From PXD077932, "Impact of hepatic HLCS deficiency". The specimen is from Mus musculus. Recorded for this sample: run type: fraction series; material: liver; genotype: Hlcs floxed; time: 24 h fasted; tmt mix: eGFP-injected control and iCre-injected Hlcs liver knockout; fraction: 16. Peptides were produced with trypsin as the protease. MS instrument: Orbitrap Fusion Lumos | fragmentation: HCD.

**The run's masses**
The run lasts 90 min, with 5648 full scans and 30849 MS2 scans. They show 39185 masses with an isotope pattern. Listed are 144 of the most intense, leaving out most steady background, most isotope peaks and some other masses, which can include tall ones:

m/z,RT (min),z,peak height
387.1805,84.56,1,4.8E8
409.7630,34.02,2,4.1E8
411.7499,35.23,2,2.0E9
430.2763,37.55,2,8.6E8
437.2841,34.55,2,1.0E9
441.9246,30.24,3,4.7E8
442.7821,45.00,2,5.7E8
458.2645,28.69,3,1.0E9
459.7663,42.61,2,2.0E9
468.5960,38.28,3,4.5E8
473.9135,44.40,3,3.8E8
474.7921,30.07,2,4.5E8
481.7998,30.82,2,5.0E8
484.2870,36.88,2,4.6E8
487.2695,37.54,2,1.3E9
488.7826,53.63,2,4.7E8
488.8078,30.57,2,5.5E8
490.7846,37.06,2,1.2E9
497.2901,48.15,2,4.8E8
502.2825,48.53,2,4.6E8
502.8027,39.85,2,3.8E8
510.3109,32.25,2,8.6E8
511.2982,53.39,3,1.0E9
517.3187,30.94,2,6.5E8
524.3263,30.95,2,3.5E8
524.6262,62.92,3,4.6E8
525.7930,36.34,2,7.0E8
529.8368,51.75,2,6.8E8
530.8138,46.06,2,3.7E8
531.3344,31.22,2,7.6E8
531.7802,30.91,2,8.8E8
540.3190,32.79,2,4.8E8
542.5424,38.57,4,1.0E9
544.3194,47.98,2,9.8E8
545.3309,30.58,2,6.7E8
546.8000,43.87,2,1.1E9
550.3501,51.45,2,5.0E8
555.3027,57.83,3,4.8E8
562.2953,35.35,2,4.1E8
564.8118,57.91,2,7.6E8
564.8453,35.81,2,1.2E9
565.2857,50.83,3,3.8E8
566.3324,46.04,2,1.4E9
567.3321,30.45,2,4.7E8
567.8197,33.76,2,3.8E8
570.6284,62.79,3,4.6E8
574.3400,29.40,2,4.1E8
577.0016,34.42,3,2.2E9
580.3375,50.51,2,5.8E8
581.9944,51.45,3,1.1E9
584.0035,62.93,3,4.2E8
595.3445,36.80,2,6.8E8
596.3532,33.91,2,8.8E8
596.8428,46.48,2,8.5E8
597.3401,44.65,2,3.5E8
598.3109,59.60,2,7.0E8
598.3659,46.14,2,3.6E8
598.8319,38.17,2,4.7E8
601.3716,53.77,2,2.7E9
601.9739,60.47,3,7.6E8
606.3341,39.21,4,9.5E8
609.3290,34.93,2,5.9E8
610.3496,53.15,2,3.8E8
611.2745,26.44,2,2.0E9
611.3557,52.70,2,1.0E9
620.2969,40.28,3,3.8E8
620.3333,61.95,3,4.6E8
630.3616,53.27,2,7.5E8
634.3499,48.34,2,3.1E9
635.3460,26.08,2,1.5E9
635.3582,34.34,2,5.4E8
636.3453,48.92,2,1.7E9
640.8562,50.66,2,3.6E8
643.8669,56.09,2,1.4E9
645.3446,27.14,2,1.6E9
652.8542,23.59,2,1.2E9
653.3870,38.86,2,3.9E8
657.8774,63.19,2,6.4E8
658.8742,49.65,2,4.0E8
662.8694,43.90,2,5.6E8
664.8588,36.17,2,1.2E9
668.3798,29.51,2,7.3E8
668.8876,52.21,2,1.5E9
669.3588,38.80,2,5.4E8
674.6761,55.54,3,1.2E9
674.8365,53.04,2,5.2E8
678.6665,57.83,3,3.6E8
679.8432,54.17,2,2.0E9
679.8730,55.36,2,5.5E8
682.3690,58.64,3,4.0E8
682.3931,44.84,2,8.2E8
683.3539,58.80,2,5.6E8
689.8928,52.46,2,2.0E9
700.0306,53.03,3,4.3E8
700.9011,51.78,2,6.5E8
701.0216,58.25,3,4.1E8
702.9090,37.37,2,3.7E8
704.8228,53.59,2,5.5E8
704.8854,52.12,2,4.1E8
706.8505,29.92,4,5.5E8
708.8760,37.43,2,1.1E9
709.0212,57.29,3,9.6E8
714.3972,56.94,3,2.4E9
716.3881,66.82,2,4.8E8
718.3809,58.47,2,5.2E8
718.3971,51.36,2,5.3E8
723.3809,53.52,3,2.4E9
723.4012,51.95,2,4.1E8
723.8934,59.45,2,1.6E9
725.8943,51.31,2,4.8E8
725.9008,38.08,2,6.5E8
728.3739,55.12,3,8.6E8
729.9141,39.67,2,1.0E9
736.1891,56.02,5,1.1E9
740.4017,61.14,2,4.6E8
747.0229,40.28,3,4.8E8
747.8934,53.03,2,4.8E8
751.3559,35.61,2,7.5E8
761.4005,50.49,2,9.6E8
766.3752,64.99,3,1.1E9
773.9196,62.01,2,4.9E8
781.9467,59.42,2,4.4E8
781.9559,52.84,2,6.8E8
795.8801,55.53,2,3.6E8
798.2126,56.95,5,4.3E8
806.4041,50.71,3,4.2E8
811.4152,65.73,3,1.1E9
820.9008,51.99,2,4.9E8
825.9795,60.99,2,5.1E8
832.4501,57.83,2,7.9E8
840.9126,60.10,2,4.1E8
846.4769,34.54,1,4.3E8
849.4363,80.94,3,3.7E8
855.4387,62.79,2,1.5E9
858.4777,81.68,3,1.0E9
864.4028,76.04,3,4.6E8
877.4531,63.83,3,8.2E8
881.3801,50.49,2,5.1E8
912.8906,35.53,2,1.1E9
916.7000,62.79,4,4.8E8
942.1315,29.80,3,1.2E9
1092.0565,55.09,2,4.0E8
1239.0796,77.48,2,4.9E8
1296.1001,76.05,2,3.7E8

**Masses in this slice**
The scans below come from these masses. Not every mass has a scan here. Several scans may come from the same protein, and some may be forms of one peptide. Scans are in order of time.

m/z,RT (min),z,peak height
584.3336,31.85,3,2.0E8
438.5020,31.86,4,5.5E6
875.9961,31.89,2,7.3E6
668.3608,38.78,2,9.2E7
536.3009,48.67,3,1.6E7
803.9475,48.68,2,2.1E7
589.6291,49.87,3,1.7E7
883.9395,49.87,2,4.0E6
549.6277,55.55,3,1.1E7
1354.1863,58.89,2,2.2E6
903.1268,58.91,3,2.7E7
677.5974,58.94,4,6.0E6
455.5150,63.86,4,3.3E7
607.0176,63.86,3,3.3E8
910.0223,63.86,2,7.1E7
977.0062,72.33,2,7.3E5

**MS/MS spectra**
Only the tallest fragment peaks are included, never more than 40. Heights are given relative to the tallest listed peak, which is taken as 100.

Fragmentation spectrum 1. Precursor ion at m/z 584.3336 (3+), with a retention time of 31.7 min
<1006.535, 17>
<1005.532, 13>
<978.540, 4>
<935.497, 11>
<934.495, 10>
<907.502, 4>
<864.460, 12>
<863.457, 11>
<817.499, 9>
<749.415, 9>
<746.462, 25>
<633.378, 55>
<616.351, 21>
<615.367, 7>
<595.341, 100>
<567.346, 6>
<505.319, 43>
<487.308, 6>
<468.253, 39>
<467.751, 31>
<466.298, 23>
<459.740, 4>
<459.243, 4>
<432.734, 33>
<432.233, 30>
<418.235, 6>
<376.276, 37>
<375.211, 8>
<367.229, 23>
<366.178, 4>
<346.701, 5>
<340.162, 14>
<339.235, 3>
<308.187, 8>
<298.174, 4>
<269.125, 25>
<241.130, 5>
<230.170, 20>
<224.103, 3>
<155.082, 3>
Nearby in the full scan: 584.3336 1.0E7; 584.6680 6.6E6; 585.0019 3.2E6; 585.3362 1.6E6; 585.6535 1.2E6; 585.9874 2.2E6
Rank 1: [TMT6plex]-HVEPGNAAIQEK[TMT6plex], 0.99
Labelled peaks: int PG at 155.08 | cleaved tag at 230.17 | int PGN at 269.13 | b3++ at 298.17 | y3-H2O++ at 308.19 | a1 at 339.24 | int PGNA at 340.16 | b4++ at 346.70 | b1 at 367.23 | b5++ at 375.21 | y1 at 376.28 | b6++ at 432.23 | b6++ iso1 at 432.73 | b7-NH3++ at 459.24 | b7-NH3++ iso1 at 459.74 | b2 at 466.30 | b7++ at 467.75 | y2-H2O at 487.31 | y2 at 505.32 | a3 at 567.35 | b3 at 595.34 | y3-H2O at 615.37 | y3-NH3 at 616.35 | y3 at 633.38 | y4 at 746.46 | b5 at 749.42 | y5 at 817.50 | b6 at 863.46 | b6 iso1 at 864.46 | b7 at 934.50 | b7 iso1 at 935.50 | b8 at 1005.53

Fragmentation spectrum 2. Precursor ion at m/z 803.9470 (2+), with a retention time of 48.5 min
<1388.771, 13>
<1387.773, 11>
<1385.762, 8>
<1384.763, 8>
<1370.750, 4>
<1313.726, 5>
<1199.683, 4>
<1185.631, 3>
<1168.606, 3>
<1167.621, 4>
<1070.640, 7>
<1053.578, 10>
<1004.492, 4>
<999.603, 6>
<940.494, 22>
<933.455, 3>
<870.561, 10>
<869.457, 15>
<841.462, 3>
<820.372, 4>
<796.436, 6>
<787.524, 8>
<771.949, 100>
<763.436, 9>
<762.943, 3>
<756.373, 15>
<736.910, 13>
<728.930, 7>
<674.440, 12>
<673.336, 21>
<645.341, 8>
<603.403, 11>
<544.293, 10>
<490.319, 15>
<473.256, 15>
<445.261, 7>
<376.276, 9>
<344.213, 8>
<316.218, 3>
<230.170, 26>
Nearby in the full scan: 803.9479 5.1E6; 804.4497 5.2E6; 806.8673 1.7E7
Rank 1: [TMT6plex]-NEAEM[Oxidation]LAINK[TMT6plex], 0.99
Labelled peaks: cleaved tag at 230.17 | a1 at 316.22 | b1 at 344.21 | y1 at 376.28 | a2 at 445.26 | b2 at 473.26 | y2 at 490.32 | b3 at 544.29 | y3 at 603.40 | a4 at 645.34 | b4 at 673.34 | y4 at 674.44 | b5-CH4SO at 756.37 | p-CH4SO++ at 771.95 | y5 at 787.52 | b5 at 820.37 | b6-CH4SO at 869.46 | y6-CH4SO at 870.56 | b6 at 933.46 | b7-CH4SO at 940.49 | y7-CH4SO at 999.60 | b7 at 1004.49 | b8-CH4SO at 1053.58 | y8-CH4SO at 1070.64 | b9-CH4SO at 1167.62 | y9-CH4SO at 1199.68

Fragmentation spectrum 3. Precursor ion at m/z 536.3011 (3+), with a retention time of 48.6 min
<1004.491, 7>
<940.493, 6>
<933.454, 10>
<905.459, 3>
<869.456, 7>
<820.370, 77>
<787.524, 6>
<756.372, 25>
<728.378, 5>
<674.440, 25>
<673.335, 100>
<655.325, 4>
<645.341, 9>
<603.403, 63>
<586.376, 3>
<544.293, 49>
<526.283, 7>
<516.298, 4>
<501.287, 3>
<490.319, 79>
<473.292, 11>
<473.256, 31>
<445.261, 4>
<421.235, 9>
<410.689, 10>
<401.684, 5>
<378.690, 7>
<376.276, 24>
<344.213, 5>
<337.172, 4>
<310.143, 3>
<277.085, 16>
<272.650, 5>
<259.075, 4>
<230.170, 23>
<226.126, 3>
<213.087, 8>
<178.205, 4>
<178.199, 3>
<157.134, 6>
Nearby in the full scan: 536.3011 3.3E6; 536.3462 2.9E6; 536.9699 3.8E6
Same neutral mass as scan 2, at another charge and at about the same time. The peaks in common include that scan's b5, b6, b7, y1, y2, y3, y4 and y5.
Rank 1: [TMT6plex]-NEAEM[Oxidation]LAINK[TMT6plex], 0.99
Labelled peaks: cleaved tag at 230.17 | int EM[Oxidation]-H2O at 259.08 | int EM[Oxidation] at 277.09 | b1 at 344.21 | y1 at 376.28 | a2 at 445.26 | b2 at 473.26 | y2-NH3 at 473.29 | y2 at 490.32 | a3 at 516.30 | b3-H2O at 526.28 | b3 at 544.29 | y3-NH3 at 586.38 | y3 at 603.40 | a4 at 645.34 | b4-H2O at 655.33 | b4 at 673.34 | y4 at 674.44 | b5-CH4SO at 756.37 | y5 at 787.52 | b5 at 820.37 | b6-CH4SO at 869.46 | a6 at 905.46 | b6 at 933.45 | b7-CH4SO at 940.49 | b7 at 1004.49

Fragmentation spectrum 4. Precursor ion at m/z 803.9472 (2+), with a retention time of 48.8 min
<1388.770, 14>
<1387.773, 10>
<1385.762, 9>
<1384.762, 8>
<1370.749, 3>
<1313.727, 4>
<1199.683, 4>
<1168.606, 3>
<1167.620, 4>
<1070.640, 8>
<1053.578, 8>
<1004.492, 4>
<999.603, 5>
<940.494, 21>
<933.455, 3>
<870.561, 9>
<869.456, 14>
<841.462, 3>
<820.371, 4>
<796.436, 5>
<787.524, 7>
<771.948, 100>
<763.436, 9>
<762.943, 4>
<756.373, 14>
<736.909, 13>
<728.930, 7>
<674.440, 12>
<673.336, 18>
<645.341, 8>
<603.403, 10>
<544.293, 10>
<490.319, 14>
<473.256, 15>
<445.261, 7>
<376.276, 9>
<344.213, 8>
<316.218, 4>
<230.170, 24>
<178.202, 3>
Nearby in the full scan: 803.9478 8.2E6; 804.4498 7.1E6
Same precursor as scan 2 and at about the same time. The peaks in common include that scan's b5, b6, b7, y1, y2, y3, y4 and y5.
Rank 1: [TMT6plex]-NEAEM[Oxidation]LAINK[TMT6plex], 0.99
Labelled peaks: cleaved tag at 230.17 | a1 at 316.22 | b1 at 344.21 | y1 at 376.28 | a2 at 445.26 | b2 at 473.26 | y2 at 490.32 | b3 at 544.29 | y3 at 603.40 | a4 at 645.34 | b4 at 673.34 | y4 at 674.44 | b5-CH4SO at 756.37 | p-CH4SO++ at 771.95 | y5 at 787.52 | b5 at 820.37 | b6-CH4SO at 869.46 | y6-CH4SO at 870.56 | b6 at 933.46 | b7-CH4SO at 940.49 | y7-CH4SO at 999.60 | b7 at 1004.49 | b8-CH4SO at 1053.58 | y8-CH4SO at 1070.64 | b9-CH4SO at 1167.62 | y9-CH4SO at 1199.68

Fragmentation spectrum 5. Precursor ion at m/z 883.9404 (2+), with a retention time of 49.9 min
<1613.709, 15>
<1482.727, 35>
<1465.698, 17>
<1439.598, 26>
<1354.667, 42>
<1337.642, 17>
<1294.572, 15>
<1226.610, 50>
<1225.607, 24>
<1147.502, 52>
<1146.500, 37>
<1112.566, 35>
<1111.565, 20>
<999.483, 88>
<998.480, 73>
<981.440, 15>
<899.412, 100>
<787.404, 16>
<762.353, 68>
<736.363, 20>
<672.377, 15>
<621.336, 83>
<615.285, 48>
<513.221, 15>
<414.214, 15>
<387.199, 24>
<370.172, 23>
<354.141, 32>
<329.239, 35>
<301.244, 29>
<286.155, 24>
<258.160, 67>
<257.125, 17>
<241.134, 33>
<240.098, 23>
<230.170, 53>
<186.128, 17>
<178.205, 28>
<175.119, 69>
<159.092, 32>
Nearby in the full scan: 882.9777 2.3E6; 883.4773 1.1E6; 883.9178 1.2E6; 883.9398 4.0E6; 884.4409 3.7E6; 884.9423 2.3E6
Rank 1: WVQQNIVHFGGNPDR, 0.99
Labelled peaks: W immonium at 159.09 | y1 at 175.12 | int QQ at 257.13 | a2 at 258.16 | b2 at 286.16 | y3-NH3 at 370.17 | y3 at 387.20 | b3 at 414.21 | y6 at 615.29 | y7 at 762.35 | y8 at 899.41 | y9 at 998.48 | y9 iso1 at 999.48 | y10 at 1111.57 | y11 at 1225.61

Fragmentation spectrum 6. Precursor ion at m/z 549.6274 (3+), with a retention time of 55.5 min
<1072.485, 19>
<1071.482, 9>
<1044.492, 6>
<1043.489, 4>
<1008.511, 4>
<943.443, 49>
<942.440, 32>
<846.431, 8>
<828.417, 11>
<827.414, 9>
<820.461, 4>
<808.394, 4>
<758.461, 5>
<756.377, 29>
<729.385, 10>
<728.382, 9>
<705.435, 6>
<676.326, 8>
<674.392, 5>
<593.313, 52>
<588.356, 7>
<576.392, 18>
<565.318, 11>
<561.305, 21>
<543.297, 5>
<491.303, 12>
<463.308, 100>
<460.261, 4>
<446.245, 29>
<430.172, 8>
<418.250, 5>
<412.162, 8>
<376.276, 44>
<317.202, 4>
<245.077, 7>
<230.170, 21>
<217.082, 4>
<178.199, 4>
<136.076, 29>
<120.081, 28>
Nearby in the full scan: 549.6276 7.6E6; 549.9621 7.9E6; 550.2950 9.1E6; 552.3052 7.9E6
Rank 1: [TMT6plex]-SEFYADEISK[TMT6plex], 0.99
Labelled peaks: F immonium at 120.08 | Y immonium at 136.08 | int DE-CO at 217.08 | cleaved tag at 230.17 | int DE at 245.08 | b1 at 317.20 | y1 at 376.28 | a2 at 418.25 | b2 at 446.25 | y2 at 463.31 | a3 at 565.32 | y3 at 576.39 | b3 at 593.31 | y4 at 705.44 | a4 at 728.38 | b4 at 756.38 | y5 at 820.46 | b5 at 827.41 | b6 at 942.44 | a7 at 1043.49 | b7 at 1071.48

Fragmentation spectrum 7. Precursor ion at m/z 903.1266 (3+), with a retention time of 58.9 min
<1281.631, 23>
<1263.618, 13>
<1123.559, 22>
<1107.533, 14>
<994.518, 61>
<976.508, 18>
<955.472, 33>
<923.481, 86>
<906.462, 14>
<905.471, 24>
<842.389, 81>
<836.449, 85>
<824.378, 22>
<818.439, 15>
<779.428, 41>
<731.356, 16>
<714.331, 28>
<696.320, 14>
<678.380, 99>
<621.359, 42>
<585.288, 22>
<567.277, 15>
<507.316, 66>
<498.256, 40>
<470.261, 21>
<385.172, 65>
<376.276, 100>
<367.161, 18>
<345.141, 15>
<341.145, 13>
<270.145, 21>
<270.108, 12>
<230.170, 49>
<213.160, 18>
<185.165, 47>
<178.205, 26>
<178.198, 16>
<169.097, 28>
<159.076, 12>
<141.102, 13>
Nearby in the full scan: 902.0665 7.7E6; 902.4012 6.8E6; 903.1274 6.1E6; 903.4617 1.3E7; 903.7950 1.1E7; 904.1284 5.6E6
Rank 1: VIPATDLSEQISTAGTEASGTGNMK[TMT6plex], 0.90
Labelled peaks: int PA-CO at 141.10 | int GT at 159.08 | int PA at 169.10 | a2 at 185.17 | b2 at 213.16 | cleaved tag at 230.17 | int PAT at 270.15 | int SEQ at 345.14 | y1 at 376.28 | int PATD at 385.17 | int PATDL at 498.26 | y2 at 507.32 | int PATDLS at 585.29 | y3 at 621.36 | y4 at 678.38 | y5 at 779.43 | y6-H2O at 818.44 | y6 at 836.45 | y7-H2O at 905.47 | y7-NH3 at 906.46 | y7 at 923.48 | y8-H2O at 976.51 | y8 at 994.52 | y9 at 1123.56 | y11-H2O at 1263.62 | y11 at 1281.63

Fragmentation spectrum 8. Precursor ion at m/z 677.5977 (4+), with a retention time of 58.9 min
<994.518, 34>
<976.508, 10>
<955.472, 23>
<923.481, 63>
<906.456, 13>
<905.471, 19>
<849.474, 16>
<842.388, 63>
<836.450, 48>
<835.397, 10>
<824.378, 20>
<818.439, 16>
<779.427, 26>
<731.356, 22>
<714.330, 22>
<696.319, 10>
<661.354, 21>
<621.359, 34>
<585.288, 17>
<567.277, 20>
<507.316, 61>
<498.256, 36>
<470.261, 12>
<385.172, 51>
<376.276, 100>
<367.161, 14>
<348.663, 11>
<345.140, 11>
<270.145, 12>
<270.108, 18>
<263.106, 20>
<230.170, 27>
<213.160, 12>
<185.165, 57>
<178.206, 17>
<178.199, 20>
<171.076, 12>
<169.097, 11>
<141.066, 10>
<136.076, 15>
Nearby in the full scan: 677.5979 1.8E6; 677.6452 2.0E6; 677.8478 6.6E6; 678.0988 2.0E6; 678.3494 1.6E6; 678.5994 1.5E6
Same neutral mass as scan 7, at another charge and at about the same time. Recurring here: that scan's b2, y1, y2, y3, y5, y6, y7 and y8.
Rank 1: VIPATDLSEQISTAGTEASGTGNMK[TMT6plex], 0.90
Labelled peaks: int PA at 169.10 | a2 at 185.17 | b2 at 213.16 | cleaved tag at 230.17 | int PAT at 270.15 | int SEQ at 345.14 | y1 at 376.28 | int PATD at 385.17 | int PATDL at 498.26 | y2 at 507.32 | int PATDLS at 585.29 | y3 at 621.36 | y4-NH3 at 661.35 | y5 at 779.43 | y6-H2O at 818.44 | y6 at 836.45 | y7-H2O at 905.47 | y7-NH3 at 906.46 | y7 at 923.48 | y8-H2O at 976.51 | y8 at 994.52

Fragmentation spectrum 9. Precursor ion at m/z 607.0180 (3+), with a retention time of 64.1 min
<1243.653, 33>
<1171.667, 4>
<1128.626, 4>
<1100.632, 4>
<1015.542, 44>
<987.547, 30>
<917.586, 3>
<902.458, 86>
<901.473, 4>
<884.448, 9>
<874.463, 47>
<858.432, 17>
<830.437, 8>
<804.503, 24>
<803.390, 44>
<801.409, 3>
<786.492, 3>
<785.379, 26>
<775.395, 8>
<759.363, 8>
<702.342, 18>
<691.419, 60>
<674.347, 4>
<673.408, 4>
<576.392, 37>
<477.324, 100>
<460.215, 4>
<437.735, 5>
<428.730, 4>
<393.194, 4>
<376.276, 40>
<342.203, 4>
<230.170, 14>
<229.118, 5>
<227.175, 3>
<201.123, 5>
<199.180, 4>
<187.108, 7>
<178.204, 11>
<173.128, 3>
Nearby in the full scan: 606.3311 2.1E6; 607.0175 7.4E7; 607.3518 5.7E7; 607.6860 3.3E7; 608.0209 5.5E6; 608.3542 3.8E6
Rank 1: TSDRLETVILDVTK[TMT6plex], 0.99
Labelled peaks: int TV-CO at 173.13 | int IL-CO at 199.18 | int TV at 201.12 | int IL at 227.18 | int LD at 229.12 | cleaved tag at 230.17 | int ILD at 342.20 | y1 at 376.28 | b7-H2O++ at 393.19 | b4 at 460.22 | y2 at 477.32 | y3 at 576.39 | y4-H2O at 673.41 | a6 at 674.35 | y4 at 691.42 | b6 at 702.34 | a7 at 775.40 | b7-H2O at 785.38 | y5-H2O at 786.49 | b7 at 803.39 | y5 at 804.50 | a8 at 874.46 | b8-H2O at 884.45 | b8 at 902.46 | y6 at 917.59 | a9 at 987.55 | b9 at 1015.54 | a10 at 1100.63 | b10 at 1128.63 | b11 at 1243.65

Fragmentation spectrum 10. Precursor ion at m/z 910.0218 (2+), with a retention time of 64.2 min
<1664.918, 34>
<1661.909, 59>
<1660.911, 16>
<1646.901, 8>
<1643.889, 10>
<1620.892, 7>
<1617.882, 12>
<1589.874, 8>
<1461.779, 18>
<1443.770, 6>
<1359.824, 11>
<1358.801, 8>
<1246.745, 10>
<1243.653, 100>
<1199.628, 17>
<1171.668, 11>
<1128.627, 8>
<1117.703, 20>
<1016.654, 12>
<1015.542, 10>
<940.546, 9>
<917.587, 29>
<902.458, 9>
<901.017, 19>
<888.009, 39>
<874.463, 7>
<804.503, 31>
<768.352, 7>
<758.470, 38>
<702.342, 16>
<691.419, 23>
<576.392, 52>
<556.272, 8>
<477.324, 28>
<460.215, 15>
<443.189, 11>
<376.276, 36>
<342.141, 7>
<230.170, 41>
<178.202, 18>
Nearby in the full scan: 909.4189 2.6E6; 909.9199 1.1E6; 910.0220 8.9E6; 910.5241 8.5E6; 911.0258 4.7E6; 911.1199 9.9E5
The same neutral mass as scan 9, in a different charge state and at about the same time. The peaks in common include that scan's b10, b11, y1, y2, y3, y4, y5 and y6.
Rank 1: TSDRLETVILDVTK[TMT6plex], 0.99
Labelled peaks: cleaved tag at 230.17 | y1 at 376.28 | b4-NH3 at 443.19 | b4 at 460.22 | y2 at 477.32 | b5-NH3 at 556.27 | y3 at 576.39 | y4 at 691.42 | b6 at 702.34 | y11++ at 758.47 | y5 at 804.50 | a8 at 874.46 | p-H2O++ at 901.02 | b8 at 902.46 | y6 at 917.59 | b9 at 1015.54 | y7 at 1016.65 | y8 at 1117.70 | b10 at 1128.63 | b11 at 1243.65 | y9 at 1246.75 | y10 at 1359.82 | b13 at 1443.77

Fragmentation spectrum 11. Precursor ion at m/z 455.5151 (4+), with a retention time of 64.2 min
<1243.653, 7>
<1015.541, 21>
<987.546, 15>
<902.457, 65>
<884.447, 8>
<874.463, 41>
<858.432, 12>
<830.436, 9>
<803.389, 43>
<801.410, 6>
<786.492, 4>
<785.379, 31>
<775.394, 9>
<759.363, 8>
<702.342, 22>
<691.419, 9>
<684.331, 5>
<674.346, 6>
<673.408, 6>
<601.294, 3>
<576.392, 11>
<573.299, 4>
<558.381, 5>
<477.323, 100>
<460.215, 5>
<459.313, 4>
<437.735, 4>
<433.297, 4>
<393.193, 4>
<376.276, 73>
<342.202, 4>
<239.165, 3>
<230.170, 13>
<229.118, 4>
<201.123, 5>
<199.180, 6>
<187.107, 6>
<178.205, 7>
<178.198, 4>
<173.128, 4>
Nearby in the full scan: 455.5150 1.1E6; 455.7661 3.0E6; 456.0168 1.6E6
Same neutral mass as scan 9, in a different charge state and at about the same time. Shared peaks include scan 9's b7, b8, b9, b11, y1, y2, y3 and y4.
Rank 1: TSDRLETVILDVTK[TMT6plex], 0.99
Labelled peaks: int TV-CO at 173.13 | int TV at 201.12 | int LD at 229.12 | cleaved tag at 230.17 | y2++ at 239.17 | int ILD at 342.20 | y1 at 376.28 | b7-H2O++ at 393.19 | y2-H2O at 459.31 | b4 at 460.22 | y2 at 477.32 | y3-H2O at 558.38 | b5 at 573.30 | y3 at 576.39 | y4-H2O at 673.41 | a6 at 674.35 | b6-H2O at 684.33 | y4 at 691.42 | b6 at 702.34 | a7 at 775.39 | b7-H2O at 785.38 | y5-H2O at 786.49 | b7 at 803.39 | a8 at 874.46 | b8-H2O at 884.45 | b8 at 902.46 | a9 at 987.55 | b9 at 1015.54 | b11 at 1243.65

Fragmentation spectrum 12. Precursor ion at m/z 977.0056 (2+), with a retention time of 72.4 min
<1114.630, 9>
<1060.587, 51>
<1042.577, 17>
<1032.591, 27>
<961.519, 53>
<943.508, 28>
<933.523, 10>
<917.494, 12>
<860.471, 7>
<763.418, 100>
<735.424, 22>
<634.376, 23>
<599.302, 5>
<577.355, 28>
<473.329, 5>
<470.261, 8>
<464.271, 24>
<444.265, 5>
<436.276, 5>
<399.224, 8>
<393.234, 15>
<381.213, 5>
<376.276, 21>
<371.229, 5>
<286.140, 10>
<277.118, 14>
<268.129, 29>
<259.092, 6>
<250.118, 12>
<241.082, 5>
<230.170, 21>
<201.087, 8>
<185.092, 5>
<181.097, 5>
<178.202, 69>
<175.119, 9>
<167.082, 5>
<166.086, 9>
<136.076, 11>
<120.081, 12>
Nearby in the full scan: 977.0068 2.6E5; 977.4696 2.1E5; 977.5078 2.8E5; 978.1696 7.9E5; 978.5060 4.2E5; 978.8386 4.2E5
Rank 1: [TMT6plex]-YAIGEPTVPSTLAEEF, 0.99
Labelled peaks: F immonium at 120.08 | Y immonium at 136.08 | y1 at 166.09 | int PS-H2O at 167.08 | int PS at 185.09 | int AE at 201.09 | cleaved tag at 230.17 | int EE-H2O at 241.08 | int EE at 259.09 | int PST-H2O at 268.13 | y2-H2O at 277.12 | int PST at 286.14 | b1 at 393.23 | int PSTL at 399.22 | a2 at 436.28 | b2 at 464.27 | int PSTLA at 470.26 | b3 at 577.36 | int PSTLAE at 599.30 | b4 at 634.38 | a5 at 735.42 | b5 at 763.42 | b6 at 860.47 | a7 at 933.52 | b7-H2O at 943.51 | b7 at 961.52 | a8 at 1032.59 | b8-H2O at 1042.58 | b8 at 1060.59

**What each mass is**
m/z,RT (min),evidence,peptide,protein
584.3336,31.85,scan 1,[TMT6plex]-HVEPGNAAIQEK[TMT6plex],Hagh
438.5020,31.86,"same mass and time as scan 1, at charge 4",[TMT6plex]-HVEPGNAAIQEK[TMT6plex],Hagh
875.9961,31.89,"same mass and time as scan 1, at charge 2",[TMT6plex]-HVEPGNAAIQEK[TMT6plex],Hagh
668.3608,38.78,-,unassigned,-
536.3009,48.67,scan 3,[TMT6plex]-NEAEM[Oxidation]LAINK[TMT6plex],Ces2e
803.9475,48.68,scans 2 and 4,[TMT6plex]-NEAEM[Oxidation]LAINK[TMT6plex],Ces2e
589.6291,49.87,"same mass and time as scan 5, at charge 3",WVQQNIVHFGGNPDR,Ces2e
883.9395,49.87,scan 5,WVQQNIVHFGGNPDR,Ces2e
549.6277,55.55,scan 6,[TMT6plex]-SEFYADEISK[TMT6plex],Acot1 (or a close relative)
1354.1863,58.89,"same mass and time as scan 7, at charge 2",VIPATDLSEQISTAGTEASGTGNMK[TMT6plex],Pygl
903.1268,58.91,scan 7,VIPATDLSEQISTAGTEASGTGNMK[TMT6plex],Pygl
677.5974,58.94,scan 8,VIPATDLSEQISTAGTEASGTGNMK[TMT6plex],Pygl
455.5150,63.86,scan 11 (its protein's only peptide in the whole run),TSDRLETVILDVTK[TMT6plex],Rdh7 (or a close relative) (rests on one peptide)
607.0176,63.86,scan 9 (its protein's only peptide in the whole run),TSDRLETVILDVTK[TMT6plex],Rdh7 (or a close relative) (rests on one peptide)
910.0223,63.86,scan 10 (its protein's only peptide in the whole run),TSDRLETVILDVTK[TMT6plex],Rdh7 (or a close relative) (rests on one peptide)
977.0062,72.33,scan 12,[TMT6plex]-YAIGEPTVPSTLAEEF,Hagh

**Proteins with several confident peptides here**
- Scans 1 and 12: 2 peptides of Hydroxyacylglutathione hydrolase, mitochondrial (Hagh, Q99KB8). These scans cover residues 234-245 and 253-268 of its 309 residues.
- Scans 2, 3, 4 and 5: 2 peptides of Pyrethroid hydrolase Ces2e (Ces2e, Q8BK48). These scans cover residues 207-221 and 296-305 of its 559 residues.